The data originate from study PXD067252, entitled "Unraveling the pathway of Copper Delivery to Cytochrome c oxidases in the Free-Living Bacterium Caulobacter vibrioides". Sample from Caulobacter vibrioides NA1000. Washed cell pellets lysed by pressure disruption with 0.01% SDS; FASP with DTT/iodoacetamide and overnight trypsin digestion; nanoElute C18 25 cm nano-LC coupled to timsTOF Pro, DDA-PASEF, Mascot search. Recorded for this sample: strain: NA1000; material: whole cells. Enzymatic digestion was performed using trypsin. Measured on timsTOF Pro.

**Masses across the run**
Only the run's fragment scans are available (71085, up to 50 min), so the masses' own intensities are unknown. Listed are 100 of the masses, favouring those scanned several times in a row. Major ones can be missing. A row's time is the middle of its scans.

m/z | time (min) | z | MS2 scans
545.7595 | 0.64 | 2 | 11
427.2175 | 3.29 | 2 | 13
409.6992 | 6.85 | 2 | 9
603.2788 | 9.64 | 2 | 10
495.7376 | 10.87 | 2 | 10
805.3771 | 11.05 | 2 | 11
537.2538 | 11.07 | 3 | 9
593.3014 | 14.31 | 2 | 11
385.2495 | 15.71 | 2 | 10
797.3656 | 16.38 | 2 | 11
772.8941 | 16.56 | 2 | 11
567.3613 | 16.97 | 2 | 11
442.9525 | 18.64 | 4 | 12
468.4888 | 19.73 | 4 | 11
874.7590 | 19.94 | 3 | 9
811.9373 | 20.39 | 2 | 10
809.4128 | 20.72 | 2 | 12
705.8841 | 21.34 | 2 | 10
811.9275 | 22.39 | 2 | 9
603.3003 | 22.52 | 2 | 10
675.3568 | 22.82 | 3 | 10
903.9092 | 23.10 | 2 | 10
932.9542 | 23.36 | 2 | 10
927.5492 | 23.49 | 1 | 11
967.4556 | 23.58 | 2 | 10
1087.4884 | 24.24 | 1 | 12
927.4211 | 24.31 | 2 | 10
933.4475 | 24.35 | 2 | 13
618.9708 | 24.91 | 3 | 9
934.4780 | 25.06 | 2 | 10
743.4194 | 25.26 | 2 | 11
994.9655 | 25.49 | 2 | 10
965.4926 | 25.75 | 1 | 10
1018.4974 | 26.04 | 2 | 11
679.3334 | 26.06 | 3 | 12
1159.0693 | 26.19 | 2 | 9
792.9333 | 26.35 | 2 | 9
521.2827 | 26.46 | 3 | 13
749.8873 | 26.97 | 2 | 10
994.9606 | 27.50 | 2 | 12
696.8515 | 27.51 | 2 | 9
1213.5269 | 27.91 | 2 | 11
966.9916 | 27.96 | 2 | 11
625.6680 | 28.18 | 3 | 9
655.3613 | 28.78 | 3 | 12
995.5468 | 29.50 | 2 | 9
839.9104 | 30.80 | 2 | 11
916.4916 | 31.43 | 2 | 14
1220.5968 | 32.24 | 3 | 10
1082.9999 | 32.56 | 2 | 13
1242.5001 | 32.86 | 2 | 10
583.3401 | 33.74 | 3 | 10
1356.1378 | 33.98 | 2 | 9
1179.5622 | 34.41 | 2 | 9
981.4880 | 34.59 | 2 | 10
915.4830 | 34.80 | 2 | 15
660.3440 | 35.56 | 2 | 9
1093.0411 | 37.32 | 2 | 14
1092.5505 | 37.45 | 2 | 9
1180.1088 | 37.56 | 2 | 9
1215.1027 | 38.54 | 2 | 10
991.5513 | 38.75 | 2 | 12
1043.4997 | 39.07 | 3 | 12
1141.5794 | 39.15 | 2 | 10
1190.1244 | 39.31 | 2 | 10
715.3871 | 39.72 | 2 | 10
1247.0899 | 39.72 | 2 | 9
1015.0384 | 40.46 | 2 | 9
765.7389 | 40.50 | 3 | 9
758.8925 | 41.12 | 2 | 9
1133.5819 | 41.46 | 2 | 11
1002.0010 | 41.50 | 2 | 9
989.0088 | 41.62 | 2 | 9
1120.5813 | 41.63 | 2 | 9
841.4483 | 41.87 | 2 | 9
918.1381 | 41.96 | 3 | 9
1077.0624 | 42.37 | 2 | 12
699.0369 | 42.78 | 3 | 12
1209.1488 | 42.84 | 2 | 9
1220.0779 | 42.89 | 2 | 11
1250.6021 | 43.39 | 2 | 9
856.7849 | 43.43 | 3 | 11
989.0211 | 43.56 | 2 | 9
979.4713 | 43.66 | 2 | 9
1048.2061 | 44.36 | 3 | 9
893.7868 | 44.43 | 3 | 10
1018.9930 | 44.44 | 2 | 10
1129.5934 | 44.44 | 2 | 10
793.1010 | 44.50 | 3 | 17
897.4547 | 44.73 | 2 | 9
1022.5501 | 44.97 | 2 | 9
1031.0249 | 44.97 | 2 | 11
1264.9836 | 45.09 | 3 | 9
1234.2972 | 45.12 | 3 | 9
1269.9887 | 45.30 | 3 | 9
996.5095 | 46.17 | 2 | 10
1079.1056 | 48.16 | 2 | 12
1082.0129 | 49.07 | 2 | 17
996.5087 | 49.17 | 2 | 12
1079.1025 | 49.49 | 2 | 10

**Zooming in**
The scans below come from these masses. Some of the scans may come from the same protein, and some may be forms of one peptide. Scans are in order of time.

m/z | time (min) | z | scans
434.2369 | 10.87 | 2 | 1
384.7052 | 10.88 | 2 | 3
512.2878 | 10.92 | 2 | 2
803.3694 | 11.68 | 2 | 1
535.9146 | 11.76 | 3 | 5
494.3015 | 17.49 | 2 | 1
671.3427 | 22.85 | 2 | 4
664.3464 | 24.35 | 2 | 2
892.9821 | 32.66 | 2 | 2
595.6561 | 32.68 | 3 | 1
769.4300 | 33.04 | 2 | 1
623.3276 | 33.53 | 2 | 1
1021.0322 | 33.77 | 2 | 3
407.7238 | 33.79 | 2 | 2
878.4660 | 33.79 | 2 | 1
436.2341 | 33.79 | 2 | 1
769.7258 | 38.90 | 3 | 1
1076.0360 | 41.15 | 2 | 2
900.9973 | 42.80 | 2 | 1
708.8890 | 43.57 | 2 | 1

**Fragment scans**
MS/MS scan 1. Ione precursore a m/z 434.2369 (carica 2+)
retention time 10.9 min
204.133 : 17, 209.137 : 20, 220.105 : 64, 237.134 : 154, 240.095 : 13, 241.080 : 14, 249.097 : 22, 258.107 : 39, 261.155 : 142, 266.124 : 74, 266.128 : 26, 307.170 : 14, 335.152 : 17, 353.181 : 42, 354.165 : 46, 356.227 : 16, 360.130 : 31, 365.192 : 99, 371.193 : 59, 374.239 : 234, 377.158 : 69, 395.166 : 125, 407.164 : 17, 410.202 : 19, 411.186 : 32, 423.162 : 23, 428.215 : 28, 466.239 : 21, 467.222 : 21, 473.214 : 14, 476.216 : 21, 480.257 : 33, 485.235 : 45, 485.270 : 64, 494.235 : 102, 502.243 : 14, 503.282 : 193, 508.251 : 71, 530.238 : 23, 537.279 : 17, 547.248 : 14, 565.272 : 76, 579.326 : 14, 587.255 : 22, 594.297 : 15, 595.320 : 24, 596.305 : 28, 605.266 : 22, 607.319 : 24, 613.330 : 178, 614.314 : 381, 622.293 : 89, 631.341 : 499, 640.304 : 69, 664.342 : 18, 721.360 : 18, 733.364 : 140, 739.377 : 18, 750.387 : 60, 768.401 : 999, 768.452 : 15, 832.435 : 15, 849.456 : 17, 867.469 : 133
Assigned peaks: 204.133 is y2 +GK | 261.155 is y3 +G | 374.239 is y4 +L | 503.282 is y5 +E | 631.341 is y6 +Q | 768.401 is y7 +H | 237.134 is b2 +VH | 365.192 is b3 +Q | 494.235 is b4 +E | 607.319 is b5 +L | 664.342 is b6 +G | 721.360 is b7 +G | 356.227 is y4-H2O | 485.270 is y5-H2O | 613.330 is y6-H2O | 614.314 is y6-NH3 | 307.170 is y6-H2O²⁺ | 750.387 is y7-H2O | 209.137 is a2 | 466.239 is a4 | 579.326 is a5 | 867.469 is precursor | 258.107 is internal-QE | 266.124 is internal-HQ | 353.181 is internal-QEL-H2O | 371.193 is internal-QEL | 377.158 is internal-HQE-H2O | 395.166 is internal-HQE | 428.215 is internal-QELG | 508.251 is internal-HQEL
Proposed peptides:
1. VHQELGGK (high, 99%)
From: Aldehyde dehydrogenase (CCNA_00424, A0A0H3C6U9)

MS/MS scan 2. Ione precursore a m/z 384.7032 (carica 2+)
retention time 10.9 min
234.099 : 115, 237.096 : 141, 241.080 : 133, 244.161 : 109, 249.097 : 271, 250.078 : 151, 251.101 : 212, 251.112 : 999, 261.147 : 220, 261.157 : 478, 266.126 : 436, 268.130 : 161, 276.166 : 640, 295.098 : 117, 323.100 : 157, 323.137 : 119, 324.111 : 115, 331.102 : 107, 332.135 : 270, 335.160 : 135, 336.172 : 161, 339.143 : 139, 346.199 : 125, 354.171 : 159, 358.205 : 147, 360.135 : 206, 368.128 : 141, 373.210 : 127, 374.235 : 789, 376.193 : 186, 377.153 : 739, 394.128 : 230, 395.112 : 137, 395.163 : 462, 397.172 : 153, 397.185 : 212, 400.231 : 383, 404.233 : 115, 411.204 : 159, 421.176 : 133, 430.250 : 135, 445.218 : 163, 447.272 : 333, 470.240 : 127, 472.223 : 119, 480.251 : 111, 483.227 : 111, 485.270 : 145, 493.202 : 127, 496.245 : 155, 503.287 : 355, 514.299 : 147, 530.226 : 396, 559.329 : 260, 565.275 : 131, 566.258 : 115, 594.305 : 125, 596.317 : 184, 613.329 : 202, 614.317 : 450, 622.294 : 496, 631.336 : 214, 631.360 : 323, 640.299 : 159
Relative to scan 1, the neutral mass is about 99.07 Da lighter. Shared peaks include scan 1's y3, y4, y5 and y6. Moved by the same mass: scan 1's b3 to 266.126 (b2 here), b4 to 395.163 (b3 here), b6 to 565.275 (b5 here), b7 to 622.294 (b6 here).
Assigned peaks: 261.157 is y3 +GGK | 374.235 is y4 +L | 503.287 is y5 +E | 631.336 is y6 +Q | 266.126 is b2 +HQ | 395.163 is b3 +E | 565.275 is b5 +LG | 622.294 is b6 +G | 485.270 is y5-H2O | 613.329 is y6-H2O | 614.317 is y6-NH3 | 249.097 is b2-NH3 | 377.153 is b3-H2O | 594.305 is a6 | 376.193 is precursor-NH3²⁺
Proposed peptides:
1. HQELGGK (high, 99%)
From: Aldehyde dehydrogenase (CCNA_00424, A0A0H3C6U9)

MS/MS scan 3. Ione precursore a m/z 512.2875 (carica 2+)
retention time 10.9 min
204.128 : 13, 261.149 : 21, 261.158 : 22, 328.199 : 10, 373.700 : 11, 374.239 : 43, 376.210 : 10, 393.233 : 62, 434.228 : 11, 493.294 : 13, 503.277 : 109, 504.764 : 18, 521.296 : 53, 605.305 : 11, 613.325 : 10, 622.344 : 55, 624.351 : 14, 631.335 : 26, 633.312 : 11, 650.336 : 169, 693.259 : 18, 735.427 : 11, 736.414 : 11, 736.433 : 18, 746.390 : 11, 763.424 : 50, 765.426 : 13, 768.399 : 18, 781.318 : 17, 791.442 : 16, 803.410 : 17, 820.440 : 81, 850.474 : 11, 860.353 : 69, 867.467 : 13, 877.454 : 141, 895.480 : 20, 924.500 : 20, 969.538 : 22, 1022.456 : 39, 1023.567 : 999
Compared with scan 1, this peptide measures about 156.10 Da heavier. Recurring here: scan 1's y3, y4, y5, y6 and y7. Shifted by that mass: that scan's b2 to 393.233 (b3 here), b3 to 521.296 (b4 here), b4 to 650.336 (b5 here), b5 to 763.424 (b6 here), b6 to 820.440 (b7 here).
Assigned peaks: 261.158 is y3 +GGK | 374.239 is y4 +L | 503.277 is y5 +E | 631.335 is y6 +Q | 768.399 is y7 +H | 867.467 is y8 +V | 393.233 is b3 +RVH | 521.296 is b4 +Q | 261.149 is b4²⁺ | 650.336 is b5 +E | 763.424 is b6 +L | 820.440 is b7 +G | 877.454 is b8 +G | 613.325 is y6-H2O | 376.210 is b3-NH3 | 633.312 is b5-NH3 | 746.390 is b6-NH3 | 373.700 is b6-NH3²⁺ | 803.410 is b7-NH3 | 622.344 is a5 | 735.427 is a6 | 1023.567 is precursor
Proposed peptides:
1. RVHQELGGK (high, 99%)
From: Aldehyde dehydrogenase (CCNA_00424, A0A0H3C6U9)

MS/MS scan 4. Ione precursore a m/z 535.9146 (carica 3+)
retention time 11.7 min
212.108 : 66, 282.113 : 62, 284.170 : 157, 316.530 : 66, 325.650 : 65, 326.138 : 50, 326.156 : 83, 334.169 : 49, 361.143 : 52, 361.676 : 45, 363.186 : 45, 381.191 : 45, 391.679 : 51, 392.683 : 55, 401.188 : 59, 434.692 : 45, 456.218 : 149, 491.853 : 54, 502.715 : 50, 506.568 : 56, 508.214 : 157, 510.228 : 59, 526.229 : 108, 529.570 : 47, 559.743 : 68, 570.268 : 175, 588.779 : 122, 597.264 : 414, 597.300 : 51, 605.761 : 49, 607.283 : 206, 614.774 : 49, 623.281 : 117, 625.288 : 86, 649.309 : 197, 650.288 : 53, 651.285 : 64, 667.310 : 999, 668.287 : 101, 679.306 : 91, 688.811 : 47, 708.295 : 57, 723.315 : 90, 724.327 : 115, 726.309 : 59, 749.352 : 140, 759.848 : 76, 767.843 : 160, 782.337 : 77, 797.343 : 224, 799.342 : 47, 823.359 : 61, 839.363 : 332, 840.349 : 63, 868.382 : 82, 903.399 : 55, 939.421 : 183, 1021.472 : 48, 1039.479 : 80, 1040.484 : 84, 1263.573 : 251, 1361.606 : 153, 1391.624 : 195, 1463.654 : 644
Assigned peaks: 284.170 is y2 +HK | 456.218 is y4 +GN(deam) | 570.268 is y5 +N | 667.310 is y6 +P | 782.337 is y7 +D | 391.679 is y7²⁺ | 839.363 is y8 +G | 1039.479 is y10 +TV | 588.779 is y11²⁺ +H | 1263.573 is y12 +S | 1463.654 is y14 +AE | 767.843 is y15²⁺ +A | 668.287 is b7 | 939.421 is b10 +VGD | 1021.472 is y10-H2O | 623.281 is y12-H2O²⁺ | 723.315 is y14-H2O²⁺ | 650.288 is b7-H2O | 325.650 is b7-H2O²⁺ | 749.352 is b8-H2O | 1040.484 is y10 iso1
Proposed peptides:
1. AAAESHTVGDPNGN(deam)HK (medium, 80%)
2. AAAESHTVGDPN(deam)GNHK (very low, 15%)
The doubt is over which residue is modified.
From: Aldehyde dehydrogenase (CCNA_00424, A0A0H3C6U9)

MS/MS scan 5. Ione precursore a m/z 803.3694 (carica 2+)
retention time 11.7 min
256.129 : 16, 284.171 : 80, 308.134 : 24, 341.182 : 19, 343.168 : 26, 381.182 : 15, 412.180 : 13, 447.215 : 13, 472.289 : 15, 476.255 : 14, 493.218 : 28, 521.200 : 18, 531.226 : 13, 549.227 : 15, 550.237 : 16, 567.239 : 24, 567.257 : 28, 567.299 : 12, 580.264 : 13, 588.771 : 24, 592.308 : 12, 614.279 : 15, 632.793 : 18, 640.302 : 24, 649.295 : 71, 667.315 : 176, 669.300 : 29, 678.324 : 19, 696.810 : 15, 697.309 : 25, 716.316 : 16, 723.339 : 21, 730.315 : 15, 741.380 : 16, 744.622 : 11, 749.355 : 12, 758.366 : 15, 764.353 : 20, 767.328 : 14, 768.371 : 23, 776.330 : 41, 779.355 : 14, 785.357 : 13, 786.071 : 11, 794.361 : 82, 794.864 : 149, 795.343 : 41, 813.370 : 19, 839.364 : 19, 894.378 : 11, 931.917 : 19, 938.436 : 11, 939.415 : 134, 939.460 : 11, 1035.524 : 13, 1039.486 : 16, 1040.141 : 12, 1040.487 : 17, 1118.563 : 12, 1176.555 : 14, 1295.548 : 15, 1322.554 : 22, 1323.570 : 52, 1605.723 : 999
Assigned peaks: 284.171 is y2 +HK | 667.315 is y6 | 839.364 is y8 +GD | 938.436 is y9 +V | 1039.486 is y10 +T | 1176.555 is y11 +H | 588.771 is y11²⁺ | 696.810 is y13²⁺ +ES | 567.257 is b6 | 939.415 is b10 | 1322.554 is b14 | 730.315 is b15²⁺ +H | 381.182 is y3-NH3 | 580.264 is y11-NH3²⁺ | 412.180 is b5-H2O | 749.355 is b8-H2O | 567.239 is b12-H2O²⁺ | 794.361 is precursor-H2O²⁺ | 794.864 is precursor-NH3²⁺ | 1605.723 is precursor | 697.309 is y13²⁺ iso1 | 1040.487 is y10 iso1
Proposed peptides:
1. AAAESHTVGDPN(deam)GNHK (medium, 70%)
2. AAAESHTVGDPNGN(deam)HK (very low, 30%)
The doubt is over which residue is modified.
From: Aldehyde dehydrogenase (CCNA_00424, A0A0H3C6U9)

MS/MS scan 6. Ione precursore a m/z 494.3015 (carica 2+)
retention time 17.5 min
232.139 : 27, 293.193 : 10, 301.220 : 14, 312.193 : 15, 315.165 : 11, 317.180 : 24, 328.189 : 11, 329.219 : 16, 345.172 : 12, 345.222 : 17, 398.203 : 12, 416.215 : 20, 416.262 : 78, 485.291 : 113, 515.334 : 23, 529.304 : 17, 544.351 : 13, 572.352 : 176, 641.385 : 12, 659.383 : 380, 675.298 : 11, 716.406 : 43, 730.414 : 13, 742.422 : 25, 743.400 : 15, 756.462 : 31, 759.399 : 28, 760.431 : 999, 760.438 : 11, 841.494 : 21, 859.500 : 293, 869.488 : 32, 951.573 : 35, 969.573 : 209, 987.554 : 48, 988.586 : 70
Assigned peaks: 232.139 is y2 +GR | 345.222 is y3 +I | 416.262 is y4 +A | 515.334 is y5 +V | 572.352 is y6 +G | 659.383 is y7 +S | 760.431 is y8 +T | 859.500 is y9 +V | 329.219 is b3 +KVT | 756.462 is b8 | 742.422 is y8-H2O | 743.400 is y8-NH3 | 841.494 is y9-H2O | 312.193 is b3-NH3 | 301.220 is a3 | 485.291 is precursor-H2O²⁺ | 315.165 is internal-SGVA
Proposed peptides:
1. KVTSGVAIGR (high, 99%)
From: 5-methylcytosine-specific restriction enzyme MRR (CCNA_00658, A0A0H3C4A5)

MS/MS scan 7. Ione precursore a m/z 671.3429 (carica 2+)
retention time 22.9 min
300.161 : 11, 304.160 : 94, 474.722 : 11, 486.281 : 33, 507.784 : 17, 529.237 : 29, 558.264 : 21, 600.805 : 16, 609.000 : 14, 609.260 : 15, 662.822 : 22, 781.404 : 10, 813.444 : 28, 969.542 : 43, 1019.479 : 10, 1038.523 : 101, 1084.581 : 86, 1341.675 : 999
Assigned peaks: 304.160 is y2 +ER | 813.444 is y7 | 969.542 is y8 +R | 1084.581 is y9 +D | 529.237 is b5 | 1038.523 is b10 | 609.260 is b6-NH3 | 662.822 is precursor-NH3²⁺ | 1341.675 is precursor
Proposed peptides:
1. AADDRPIALDER (fairly high, 90%)
From: Oxidoreductase (CCNA_01178, A0A0H3C6N8)

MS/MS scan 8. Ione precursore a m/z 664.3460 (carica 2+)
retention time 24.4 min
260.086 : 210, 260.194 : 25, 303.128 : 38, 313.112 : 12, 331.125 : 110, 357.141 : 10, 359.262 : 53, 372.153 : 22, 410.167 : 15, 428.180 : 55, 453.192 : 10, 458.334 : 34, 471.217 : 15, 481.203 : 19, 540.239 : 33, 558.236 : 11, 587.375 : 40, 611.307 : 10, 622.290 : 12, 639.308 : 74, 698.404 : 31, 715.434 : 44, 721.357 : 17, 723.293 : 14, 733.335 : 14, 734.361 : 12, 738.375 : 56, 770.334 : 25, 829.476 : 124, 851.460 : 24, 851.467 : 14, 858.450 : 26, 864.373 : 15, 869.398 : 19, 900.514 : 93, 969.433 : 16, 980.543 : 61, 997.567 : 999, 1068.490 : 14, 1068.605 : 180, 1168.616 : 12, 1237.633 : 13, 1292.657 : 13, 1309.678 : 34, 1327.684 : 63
Assigned peaks: 260.194 is y2 +LK | 359.262 is y3 +V | 458.334 is y4 +V | 587.375 is y5 +E | 715.434 is y6 +Q | 829.476 is y7 +N | 900.514 is y8 +A | 997.567 is y9 +P | 1068.605 is y10 +A | 260.086 is b3 +SGD | 331.125 is b4 +A | 428.180 is b5 +P | 969.433 is b10 | 1068.490 is b11 +V | 698.404 is y6-NH3 | 980.543 is y9-NH3 | 313.112 is b4-H2O | 410.167 is b5-H2O | 481.203 is b6-H2O | 723.293 is b8-H2O | 303.128 is a4 | 1327.684 is precursor | 372.153 is internal-NQE | 471.217 is internal-NQEV | 540.239 is internal-PANQE | 639.308 is internal-PANQEV
Proposed peptides:
1. SGDAPANQEVVLK (high, 99%)
From: 5-methylcytosine-specific restriction enzyme MRR (CCNA_00658, A0A0H3C4A5)

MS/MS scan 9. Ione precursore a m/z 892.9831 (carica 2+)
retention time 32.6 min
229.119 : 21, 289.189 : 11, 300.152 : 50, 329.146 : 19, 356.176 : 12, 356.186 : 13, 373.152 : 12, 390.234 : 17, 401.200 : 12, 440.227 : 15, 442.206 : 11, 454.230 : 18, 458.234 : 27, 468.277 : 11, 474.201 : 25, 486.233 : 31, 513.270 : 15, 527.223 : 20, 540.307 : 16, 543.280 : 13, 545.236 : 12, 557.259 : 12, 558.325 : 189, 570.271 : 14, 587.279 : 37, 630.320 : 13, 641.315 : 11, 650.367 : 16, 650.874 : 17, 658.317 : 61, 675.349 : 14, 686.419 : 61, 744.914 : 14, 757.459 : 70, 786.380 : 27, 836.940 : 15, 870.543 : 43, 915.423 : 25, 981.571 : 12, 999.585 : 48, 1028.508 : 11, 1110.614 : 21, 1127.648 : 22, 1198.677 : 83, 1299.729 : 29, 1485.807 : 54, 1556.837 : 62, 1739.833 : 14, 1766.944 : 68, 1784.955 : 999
Assigned peaks: 289.189 is y3 +AAK | 390.234 is y4 +T | 558.325 is y6 +PA | 686.419 is y7 +K | 757.459 is y8 +A | 870.543 is y9 +L | 999.585 is y10 +E | 1127.648 is y11 +Q | 1198.677 is y12 +A | 1299.729 is y13 +T | 650.367 is y13²⁺ | 1485.807 is y14 +W | 1556.837 is y15 +A | 229.119 is b2 +ID | 300.152 is b3 +A | 486.233 is b4 +W | 587.279 is b5 +T | 658.317 is b6 +A | 786.380 is b7 +Q | 915.423 is b8 +E | 1028.508 is b9 +L | 540.307 is y6-H2O | 981.571 is y10-H2O | 1110.614 is y11-NH3 | 1784.955 is precursor | 329.146 is internal-AQE | 373.152 is internal-DAW | 474.201 is internal-DAWT | 650.874 is y13²⁺ iso1
Proposed peptides:
1. IDAWTAQELAKPATAAK (high, 99%)
From: Conserved hypothetical cytosolic protein (CCNA_01109, A0A0H3C8N6)

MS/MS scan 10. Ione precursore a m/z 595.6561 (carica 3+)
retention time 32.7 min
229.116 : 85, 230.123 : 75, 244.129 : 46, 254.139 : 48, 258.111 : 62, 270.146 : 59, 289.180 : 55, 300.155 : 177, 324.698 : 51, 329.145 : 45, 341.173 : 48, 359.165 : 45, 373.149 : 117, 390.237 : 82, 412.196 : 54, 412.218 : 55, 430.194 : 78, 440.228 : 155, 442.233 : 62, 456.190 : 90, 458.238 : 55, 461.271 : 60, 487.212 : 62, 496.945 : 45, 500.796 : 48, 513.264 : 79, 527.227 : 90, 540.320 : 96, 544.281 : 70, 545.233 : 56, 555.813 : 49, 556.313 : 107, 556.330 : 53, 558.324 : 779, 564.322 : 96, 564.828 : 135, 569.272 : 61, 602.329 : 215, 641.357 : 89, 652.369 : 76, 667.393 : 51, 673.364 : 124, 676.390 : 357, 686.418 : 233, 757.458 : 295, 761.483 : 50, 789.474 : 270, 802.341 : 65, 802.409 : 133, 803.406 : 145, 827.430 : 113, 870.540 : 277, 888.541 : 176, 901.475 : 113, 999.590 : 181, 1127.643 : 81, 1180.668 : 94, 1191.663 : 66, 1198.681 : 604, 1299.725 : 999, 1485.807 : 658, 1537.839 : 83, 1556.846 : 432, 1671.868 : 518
The same neutral mass as scan 9, at another charge and at about the same time. Recurring here: scan 9's y8, y9, y10, y11, y12, y13, y14 and y15.
Assigned peaks: 390.237 is y4 | 461.271 is y5 +A | 558.324 is y6 +P | 686.418 is y7 +K | 757.458 is y8 +A | 870.540 is y9 +L | 999.590 is y10 +E | 1127.643 is y11 +Q | 564.322 is y11²⁺ | 1198.681 is y12 +A | 1299.725 is y13 +T | 1485.807 is y14 +W | 1556.846 is y15 +A | 1671.868 is y16 +D | 229.116 is b2 +ID | 300.155 is b3 +A | 555.813 is y11-NH3²⁺ | 1180.668 is y12-H2O | 641.357 is y13-H2O²⁺ | 827.430 is y16-H2O²⁺ | 569.272 is b5-H2O | 244.129 is internal-ATA | 270.146 is internal-PAT | 329.145 is internal-AQE | 373.149 is internal-DAW | 412.218 is internal-PATAA | 430.194 is internal-TAQE | 442.233 is internal-AQEL
Proposed peptides:
1. IDAWTAQELAKPATAAK (high, 99%)
From: Conserved hypothetical cytosolic protein (CCNA_01109, A0A0H3C8N6)

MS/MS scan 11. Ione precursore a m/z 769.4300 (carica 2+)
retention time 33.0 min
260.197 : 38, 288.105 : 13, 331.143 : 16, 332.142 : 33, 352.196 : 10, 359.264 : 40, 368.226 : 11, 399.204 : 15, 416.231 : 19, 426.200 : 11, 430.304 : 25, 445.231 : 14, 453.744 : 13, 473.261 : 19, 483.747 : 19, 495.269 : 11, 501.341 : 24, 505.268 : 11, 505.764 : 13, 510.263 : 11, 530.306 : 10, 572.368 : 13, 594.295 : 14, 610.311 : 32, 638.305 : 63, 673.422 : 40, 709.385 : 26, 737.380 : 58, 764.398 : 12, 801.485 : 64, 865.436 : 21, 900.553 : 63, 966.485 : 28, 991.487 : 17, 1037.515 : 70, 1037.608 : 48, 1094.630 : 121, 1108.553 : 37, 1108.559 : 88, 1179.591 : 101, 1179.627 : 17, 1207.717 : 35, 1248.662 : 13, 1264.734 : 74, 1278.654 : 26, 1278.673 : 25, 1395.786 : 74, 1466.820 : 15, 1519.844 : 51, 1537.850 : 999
Assigned peaks: 260.197 is y2 +LK | 359.264 is y3 +V | 430.304 is y4 +A | 501.341 is y5 +A | 572.368 is y6 +A | 673.422 is y7 +T | 801.485 is y8 +Q | 900.553 is y9 +V | 1037.608 is y10 +H | 1094.630 is y11 +G | 1207.717 is y12 +I | 1264.734 is y13 +G | 1395.786 is y14 +M | 1466.820 is y15 +A | 331.143 is b4 | 638.305 is b7 +IGH | 737.380 is b8 +V | 865.436 is b9 +Q | 966.485 is b10 +T | 483.747 is b10²⁺ | 1037.515 is b11 +A | 1108.559 is b12 +A | 1179.591 is b13 +A | 1278.654 is b14 +V | 510.263 is b11-H2O²⁺ | 610.311 is a7 | 709.385 is a8 | 1537.850 is precursor
Proposed peptides:
1. AAMGIGHVQTAAAVLK (high, 99%)
From: Aldehyde dehydrogenase (CCNA_00424, A0A0H3C6U9)

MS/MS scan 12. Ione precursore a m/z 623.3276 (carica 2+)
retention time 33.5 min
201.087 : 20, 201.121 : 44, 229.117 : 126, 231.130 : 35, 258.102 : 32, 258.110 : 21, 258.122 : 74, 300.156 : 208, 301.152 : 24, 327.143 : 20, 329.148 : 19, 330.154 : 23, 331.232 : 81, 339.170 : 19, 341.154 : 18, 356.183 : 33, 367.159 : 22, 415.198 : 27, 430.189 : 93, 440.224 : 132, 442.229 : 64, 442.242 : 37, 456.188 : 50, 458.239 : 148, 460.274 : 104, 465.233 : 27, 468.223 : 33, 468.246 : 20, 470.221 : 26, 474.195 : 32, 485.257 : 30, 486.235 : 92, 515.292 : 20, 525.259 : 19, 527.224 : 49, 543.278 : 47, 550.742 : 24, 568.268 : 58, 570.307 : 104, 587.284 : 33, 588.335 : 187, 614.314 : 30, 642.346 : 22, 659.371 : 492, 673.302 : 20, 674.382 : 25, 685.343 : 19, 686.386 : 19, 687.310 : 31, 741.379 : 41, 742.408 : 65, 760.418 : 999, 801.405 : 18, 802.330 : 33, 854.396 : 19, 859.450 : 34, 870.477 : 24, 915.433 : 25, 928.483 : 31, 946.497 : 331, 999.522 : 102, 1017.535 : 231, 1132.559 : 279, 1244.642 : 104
Relative to scan 10, the neutral mass is about 539.31 Da lighter. Shared peaks include scan 10's b2 and b3. Moved by the same mass: scan 10's y9 to 331.232 (y3 here), y10 to 460.274 (y4 here), y11 to 588.335 (y5 here), y12 to 659.371 (y6 here), y13 to 760.418 (y7 here).
Assigned peaks: 331.232 is y3 +LAK | 460.274 is y4 +E | 588.335 is y5 +Q | 659.371 is y6 +A | 760.418 is y7 +T | 946.497 is y8 +W | 1017.535 is y9 +A | 1132.559 is y10 +D | 229.117 is b2 +ID | 300.156 is b3 +A | 486.235 is b4 +W | 587.284 is b5 +T | 915.433 is b8 +AQE | 642.346 is y6-NH3 | 742.408 is y7-H2O | 928.483 is y8-H2O | 465.233 is y8-NH3²⁺ | 999.522 is y9-H2O | 468.223 is b4-H2O | 201.121 is a2 | 458.239 is a4 | 614.314 is precursor-H2O²⁺ | 258.110 is internal-QE | 258.122 is internal-AW | 301.152 is internal-TAQ | 329.148 is internal-AQE | 442.229 is internal-AQEL | 474.195 is internal-DAWT
Proposed peptides:
1. IDAWTAQELAK (high, 99%)
From: Conserved hypothetical cytosolic protein (CCNA_01109, A0A0H3C8N6)

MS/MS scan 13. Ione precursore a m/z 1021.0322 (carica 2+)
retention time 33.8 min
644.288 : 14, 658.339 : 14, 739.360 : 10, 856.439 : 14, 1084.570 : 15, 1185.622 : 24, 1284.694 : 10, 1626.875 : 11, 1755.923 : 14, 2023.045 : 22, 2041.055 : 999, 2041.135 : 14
Assigned peaks: 658.339 is y6 | 1084.570 is y11 | 1185.622 is y12 +T | 1284.694 is y13 +V | 1626.875 is y17 | 1755.923 is y18 +E | 644.288 is b7 | 856.439 is b9 +LV | 739.360 is b8-H2O | 2041.055 is precursor
Proposed peptides:
1. GIDEGATLVTGGVGRPEGLDK (fairly high, 90%)
From: Aldehyde dehydrogenase (CCNA_00424, A0A0H3C6U9)

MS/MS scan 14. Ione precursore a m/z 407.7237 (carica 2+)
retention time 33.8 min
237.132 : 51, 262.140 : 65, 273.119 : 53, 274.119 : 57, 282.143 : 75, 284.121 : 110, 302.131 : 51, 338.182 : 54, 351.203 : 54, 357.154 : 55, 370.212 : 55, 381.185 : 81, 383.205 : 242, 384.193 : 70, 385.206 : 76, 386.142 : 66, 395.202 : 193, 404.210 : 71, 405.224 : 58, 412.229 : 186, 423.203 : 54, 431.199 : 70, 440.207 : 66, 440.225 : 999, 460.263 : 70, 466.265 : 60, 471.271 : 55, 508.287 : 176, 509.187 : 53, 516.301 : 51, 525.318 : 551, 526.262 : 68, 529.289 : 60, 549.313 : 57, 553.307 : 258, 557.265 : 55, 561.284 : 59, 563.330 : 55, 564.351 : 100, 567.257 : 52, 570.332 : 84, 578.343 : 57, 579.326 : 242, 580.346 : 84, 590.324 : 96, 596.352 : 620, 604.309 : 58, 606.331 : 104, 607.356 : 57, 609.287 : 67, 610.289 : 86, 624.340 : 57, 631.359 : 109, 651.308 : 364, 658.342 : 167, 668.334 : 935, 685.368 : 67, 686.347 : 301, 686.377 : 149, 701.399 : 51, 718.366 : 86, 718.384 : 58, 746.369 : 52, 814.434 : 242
Assigned peaks: 262.140 is y2 +DK | 561.284 is y5 +EGL | 658.342 is y6 +P | 383.205 is b3 +RPE | 440.225 is b4 +G | 553.307 is b5 +L | 668.334 is b6 +D | 237.132 is b2-NH3 | 423.203 is b4-NH3 | 651.308 is b6-NH3 | 412.229 is a4 | 525.318 is a5
Proposed peptides:
1. RPEGLDK (high, 98%)
From: Aldehyde dehydrogenase (CCNA_00424, A0A0H3C6U9)

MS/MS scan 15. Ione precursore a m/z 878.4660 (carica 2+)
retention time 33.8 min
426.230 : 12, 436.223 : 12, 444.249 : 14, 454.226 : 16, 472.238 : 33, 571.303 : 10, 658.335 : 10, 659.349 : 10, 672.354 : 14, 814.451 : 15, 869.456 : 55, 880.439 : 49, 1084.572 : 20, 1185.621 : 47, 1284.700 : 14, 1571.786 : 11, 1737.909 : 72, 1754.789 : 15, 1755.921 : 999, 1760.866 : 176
Against scan 13, the neutral mass is about 285.13 Da lighter. Shared peaks include that scan's y6, y11, y12 and y13. Moved by the same mass: that scan's b9 to 571.303 (b6 here).
Assigned peaks: 658.335 is y6 | 814.451 is y7 +R | 1084.572 is y11 | 1185.621 is y12 +T | 1284.700 is y13 +V | 472.238 is b5 | 571.303 is b6 +V | 672.354 is b7 +T | 454.226 is b5-H2O | 869.456 is precursor-H2O²⁺ | 1755.921 is precursor
Proposed peptides:
1. EGATLVTGGVGRPEGLDK (fairly high, 90%)
From: Aldehyde dehydrogenase (CCNA_00424, A0A0H3C6U9)

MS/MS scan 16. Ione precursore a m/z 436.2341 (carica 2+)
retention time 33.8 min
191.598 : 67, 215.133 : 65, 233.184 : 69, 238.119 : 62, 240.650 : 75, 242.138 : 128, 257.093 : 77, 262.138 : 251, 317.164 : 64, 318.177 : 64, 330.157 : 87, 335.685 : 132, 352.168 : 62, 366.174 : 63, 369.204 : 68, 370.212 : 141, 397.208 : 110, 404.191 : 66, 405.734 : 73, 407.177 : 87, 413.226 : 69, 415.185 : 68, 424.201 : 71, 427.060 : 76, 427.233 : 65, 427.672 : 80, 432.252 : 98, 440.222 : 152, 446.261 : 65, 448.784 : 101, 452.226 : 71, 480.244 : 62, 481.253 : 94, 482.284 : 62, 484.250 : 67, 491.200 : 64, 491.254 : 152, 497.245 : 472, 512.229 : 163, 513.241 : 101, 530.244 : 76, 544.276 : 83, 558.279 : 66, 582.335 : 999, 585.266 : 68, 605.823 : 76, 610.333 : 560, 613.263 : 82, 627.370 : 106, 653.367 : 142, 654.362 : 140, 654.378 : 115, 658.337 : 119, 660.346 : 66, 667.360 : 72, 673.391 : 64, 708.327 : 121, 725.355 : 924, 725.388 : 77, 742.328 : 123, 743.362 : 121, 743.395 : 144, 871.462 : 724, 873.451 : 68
Relative to scan 14, this peptide measures about 57.02 Da heavier. The peaks in common include scan 14's y2 and y6. Shifted by that mass: scan 14's b3 to 440.222 (b4 here), b4 to 497.245 (b5 here), b5 to 610.333 (b6 here), b6 to 725.355 (b7 here).
Assigned peaks: 262.138 is y2 +DK | 658.337 is y6 | 440.222 is b4 | 497.245 is b5 +G | 610.333 is b6 +L | 725.355 is b7 +D | 708.327 is b7-NH3 | 582.335 is a6 | 427.233 is precursor-H2O²⁺ | 871.462 is precursor | 397.208 is internal-PEGL | 512.229 is internal-PEGLD
Proposed peptides:
1. GRPEGLDK (fairly high, 95%)
From: Aldehyde dehydrogenase (CCNA_00424, A0A0H3C6U9)

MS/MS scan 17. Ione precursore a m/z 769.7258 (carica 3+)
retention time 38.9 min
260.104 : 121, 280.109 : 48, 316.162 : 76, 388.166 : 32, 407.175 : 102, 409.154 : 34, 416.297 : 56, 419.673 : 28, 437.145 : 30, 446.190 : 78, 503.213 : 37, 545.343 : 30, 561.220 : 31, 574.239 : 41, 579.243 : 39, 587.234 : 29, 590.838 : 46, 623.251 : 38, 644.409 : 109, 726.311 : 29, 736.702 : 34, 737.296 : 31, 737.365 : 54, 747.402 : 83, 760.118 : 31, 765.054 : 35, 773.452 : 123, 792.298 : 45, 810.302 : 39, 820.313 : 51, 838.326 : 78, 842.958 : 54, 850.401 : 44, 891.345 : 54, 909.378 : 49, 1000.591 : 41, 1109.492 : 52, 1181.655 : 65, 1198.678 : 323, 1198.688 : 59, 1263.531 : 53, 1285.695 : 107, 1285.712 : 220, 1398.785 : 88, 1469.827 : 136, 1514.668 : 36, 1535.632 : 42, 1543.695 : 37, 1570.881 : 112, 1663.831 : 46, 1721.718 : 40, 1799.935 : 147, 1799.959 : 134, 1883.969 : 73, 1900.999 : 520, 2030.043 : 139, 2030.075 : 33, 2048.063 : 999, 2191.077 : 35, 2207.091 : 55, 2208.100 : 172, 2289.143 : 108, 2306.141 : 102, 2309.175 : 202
Assigned peaks: 416.297 is y3 +LKR | 545.343 is y4 +E | 644.409 is y5 +V | 773.452 is y6 +E | 1000.591 is y8 +NI | 1198.678 is y10 +PT | 1285.712 is y11 +S | 1398.785 is y12 +L | 1469.827 is y13 +A | 1570.881 is y14 +T | 842.958 is y15²⁺ +N | 1799.959 is y16 +D | 1900.999 is y17 +T | 2048.063 is y18 +F | 2208.100 is y19 +C(cam) | 736.702 is y19³⁺ | 260.104 is b2 +VC(cam) | 407.175 is b3 +F | 623.251 is b5 +TD | 737.296 is b6 +N | 909.378 is b8 +TA | 1109.492 is b10 +LS | 1181.655 is y10-NH3 | 590.838 is y10-H2O²⁺ | 1883.969 is y17-NH3 | 2030.043 is y18-H2O | 2191.077 is y19-NH3 | 409.154 is internal-C(cam)FT
Proposed peptides:
1. VC(cam)FTDNTALSPTNIEVELKR (high, 99%)
From: Conserved hypothetical cytosolic protein (CCNA_01109, A0A0H3C8N6)

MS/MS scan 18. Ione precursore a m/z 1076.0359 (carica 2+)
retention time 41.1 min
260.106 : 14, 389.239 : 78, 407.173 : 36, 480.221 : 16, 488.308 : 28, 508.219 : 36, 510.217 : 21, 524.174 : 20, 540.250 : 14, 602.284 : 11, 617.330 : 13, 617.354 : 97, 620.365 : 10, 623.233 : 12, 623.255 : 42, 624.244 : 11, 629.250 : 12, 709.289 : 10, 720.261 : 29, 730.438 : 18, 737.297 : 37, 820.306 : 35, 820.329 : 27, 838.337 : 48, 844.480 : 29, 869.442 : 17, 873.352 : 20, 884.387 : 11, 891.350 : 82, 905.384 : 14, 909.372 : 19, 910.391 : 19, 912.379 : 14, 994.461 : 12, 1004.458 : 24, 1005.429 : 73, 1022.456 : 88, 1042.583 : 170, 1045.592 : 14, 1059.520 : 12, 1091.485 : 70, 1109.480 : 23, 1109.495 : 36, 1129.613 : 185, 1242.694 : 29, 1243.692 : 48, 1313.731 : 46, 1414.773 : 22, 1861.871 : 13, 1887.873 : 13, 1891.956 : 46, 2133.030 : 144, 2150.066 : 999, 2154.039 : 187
Against scan 17, this peptide measures about 156.10 Da lighter. Recurring here: that scan's b2, b3, b5, b6, b8 and b10. Moved by the same mass: that scan's y4 to 389.239 (y3 here), y5 to 488.308 (y4 here), y6 to 617.354 (y5 here), y8 to 844.480 (y7 here), y10 to 1042.583 (y9 here).
Assigned peaks: 389.239 is y3 +ELK | 488.308 is y4 +V | 617.354 is y5 +E | 730.438 is y6 +I | 844.480 is y7 +N | 1042.583 is y9 +PT | 1129.613 is y10 +S | 1242.694 is y11 +L | 1313.731 is y12 +A | 1414.773 is y13 +T | 1891.956 is y17 | 260.106 is b2 +VC(cam) | 407.173 is b3 +F | 508.219 is b4 +T | 623.255 is b5 +D | 737.297 is b6 +N | 838.337 is b7 +T | 909.372 is b8 +A | 1022.456 is b9 +L | 1109.495 is b10 +S | 720.261 is b6-NH3 | 820.329 is b7-H2O | 891.350 is b8-H2O | 1004.458 is b9-H2O | 1005.429 is b9-NH3 | 1091.485 is b10-H2O | 994.461 is a9
Proposed peptides:
1. VC(cam)FTDNTALSPTNIEVELK (high, 99%)
From: Conserved hypothetical cytosolic protein (CCNA_01109, A0A0H3C8N6)

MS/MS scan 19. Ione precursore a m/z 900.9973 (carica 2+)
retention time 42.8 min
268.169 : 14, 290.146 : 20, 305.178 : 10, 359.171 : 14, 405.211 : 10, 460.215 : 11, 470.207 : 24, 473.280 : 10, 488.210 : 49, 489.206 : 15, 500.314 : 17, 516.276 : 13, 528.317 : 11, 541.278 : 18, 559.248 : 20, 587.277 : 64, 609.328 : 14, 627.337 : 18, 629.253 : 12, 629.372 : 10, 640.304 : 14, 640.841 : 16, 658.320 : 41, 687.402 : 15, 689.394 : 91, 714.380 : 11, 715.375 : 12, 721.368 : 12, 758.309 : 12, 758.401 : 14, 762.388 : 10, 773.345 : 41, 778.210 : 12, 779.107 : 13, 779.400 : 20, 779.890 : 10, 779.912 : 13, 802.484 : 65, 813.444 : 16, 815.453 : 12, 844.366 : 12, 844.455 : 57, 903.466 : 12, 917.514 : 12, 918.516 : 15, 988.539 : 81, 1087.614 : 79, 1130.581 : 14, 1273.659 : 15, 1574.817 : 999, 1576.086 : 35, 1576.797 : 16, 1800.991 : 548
Assigned peaks: 290.146 is y2 +DR | 689.394 is y6 | 802.484 is y7 +L | 917.514 is y8 +D | 988.539 is y9 +A | 1087.614 is y10 +V | 1273.659 is y12 +GE | 1574.817 is y15 +PGF | 844.455 is y16²⁺ +L | 528.317 is b5 | 714.380 is b7 +GE | 813.444 is b8 +V | 779.400 is y15-NH3²⁺ | 1800.991 is precursor | 359.171 is internal-PGFG | 488.210 is internal-PGFGE
Proposed peptides:
1. LLPGFGEVADLTGLKDR (high, 99%)
From: 5-methylcytosine-specific restriction enzyme MRR (CCNA_00658, A0A0H3C4A5)

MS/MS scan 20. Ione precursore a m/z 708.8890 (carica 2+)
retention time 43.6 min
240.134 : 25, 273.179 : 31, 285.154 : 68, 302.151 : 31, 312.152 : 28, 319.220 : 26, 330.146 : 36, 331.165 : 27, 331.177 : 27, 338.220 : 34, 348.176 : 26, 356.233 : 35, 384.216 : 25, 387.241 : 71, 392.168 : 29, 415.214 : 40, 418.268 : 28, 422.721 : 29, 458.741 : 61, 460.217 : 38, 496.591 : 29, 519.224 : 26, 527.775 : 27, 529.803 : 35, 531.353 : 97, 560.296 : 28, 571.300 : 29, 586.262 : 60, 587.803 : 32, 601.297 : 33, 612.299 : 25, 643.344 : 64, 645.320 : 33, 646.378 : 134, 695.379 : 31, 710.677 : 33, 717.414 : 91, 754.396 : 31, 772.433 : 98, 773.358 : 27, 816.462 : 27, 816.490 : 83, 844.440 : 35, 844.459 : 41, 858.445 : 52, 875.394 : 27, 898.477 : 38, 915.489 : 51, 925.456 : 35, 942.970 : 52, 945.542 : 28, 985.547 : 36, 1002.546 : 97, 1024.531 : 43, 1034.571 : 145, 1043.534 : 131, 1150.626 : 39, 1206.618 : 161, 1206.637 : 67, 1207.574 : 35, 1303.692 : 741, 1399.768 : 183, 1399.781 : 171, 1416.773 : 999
Assigned peaks: 418.268 is y4 | 531.353 is y5 +L | 646.378 is y6 +D | 717.414 is y7 +A | 816.490 is y8 +V | 945.542 is y9 +E | 1002.546 is y10 +G | 1206.637 is y12 +GF | 1303.692 is y13 +P | 601.297 is b6 | 643.344 is y13-H2O²⁺ | 1416.773 is precursor | 302.151 is internal-PGF
Proposed peptides:
1. LPGFGEVADLTGLK (high, 99%)
From: 5-methylcytosine-specific restriction enzyme MRR (CCNA_00658, A0A0H3C4A5)

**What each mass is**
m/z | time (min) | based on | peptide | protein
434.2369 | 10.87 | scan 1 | VHQELGGK | Aldehyde dehydrogenase (A0A0H3C6U9)
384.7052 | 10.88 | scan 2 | HQELGGK | Aldehyde dehydrogenase (A0A0H3C6U9)
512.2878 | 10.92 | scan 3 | RVHQELGGK | Aldehyde dehydrogenase (A0A0H3C6U9)
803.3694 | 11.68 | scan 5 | AAAESHTVGDPN(deam)GNHK (site uncertain) | Aldehyde dehydrogenase (A0A0H3C6U9)
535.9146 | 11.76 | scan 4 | AAAESHTVGDPNGN(deam)HK (site uncertain) | Aldehyde dehydrogenase (A0A0H3C6U9)
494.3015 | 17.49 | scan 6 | KVTSGVAIGR | 5-methylcytosine-specific restriction enzyme MRR (A0A0H3C4A5)
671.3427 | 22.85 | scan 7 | AADDRPIALDER | Oxidoreductase (A0A0H3C6N8)
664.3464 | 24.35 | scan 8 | SGDAPANQEVVLK | 5-methylcytosine-specific restriction enzyme MRR (A0A0H3C4A5)
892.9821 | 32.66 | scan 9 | IDAWTAQELAKPATAAK | Conserved hypothetical cytosolic protein (A0A0H3C8N6)
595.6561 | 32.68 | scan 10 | IDAWTAQELAKPATAAK | Conserved hypothetical cytosolic protein (A0A0H3C8N6)
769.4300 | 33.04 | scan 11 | AAMGIGHVQTAAAVLK | Aldehyde dehydrogenase (A0A0H3C6U9)
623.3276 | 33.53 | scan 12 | IDAWTAQELAK | Conserved hypothetical cytosolic protein (A0A0H3C8N6)
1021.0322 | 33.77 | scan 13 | GIDEGATLVTGGVGRPEGLDK | Aldehyde dehydrogenase (A0A0H3C6U9)
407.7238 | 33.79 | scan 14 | RPEGLDK | Aldehyde dehydrogenase (A0A0H3C6U9)
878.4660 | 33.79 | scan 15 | EGATLVTGGVGRPEGLDK | Aldehyde dehydrogenase (A0A0H3C6U9)
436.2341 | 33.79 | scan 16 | GRPEGLDK | Aldehyde dehydrogenase (A0A0H3C6U9)
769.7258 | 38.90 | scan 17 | VC(cam)FTDNTALSPTNIEVELKR | Conserved hypothetical cytosolic protein (A0A0H3C8N6)
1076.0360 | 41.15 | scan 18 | VC(cam)FTDNTALSPTNIEVELK | Conserved hypothetical cytosolic protein (A0A0H3C8N6)
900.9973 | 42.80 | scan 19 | LLPGFGEVADLTGLKDR | 5-methylcytosine-specific restriction enzyme MRR (A0A0H3C4A5)
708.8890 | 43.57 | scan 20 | LPGFGEVADLTGLK | 5-methylcytosine-specific restriction enzyme MRR (A0A0H3C4A5)

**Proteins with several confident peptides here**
- Scans 1, 2, 3, 4, 5, 11, 13, 14, 15 and 16: 9 peptides of Aldehyde dehydrogenase (CCNA_00424, A0A0H3C6U9). These scans cover residues 104-119, 241-249, 301-316 and 336-356 of its 479 residues.
- Scans 6, 8, 19 and 20: 4 peptides of 5-methylcytosine-specific restriction enzyme MRR (CCNA_00658, A0A0H3C4A5). These scans cover residues 25-41, 85-94 and 258-270 of its 347 residues.
- Scans 9, 10, 12, 17 and 18: 4 peptides of Conserved hypothetical cytosolic protein (CCNA_01109, A0A0H3C8N6). These scans cover residues 501-520 and 577-593 of its 596 residues.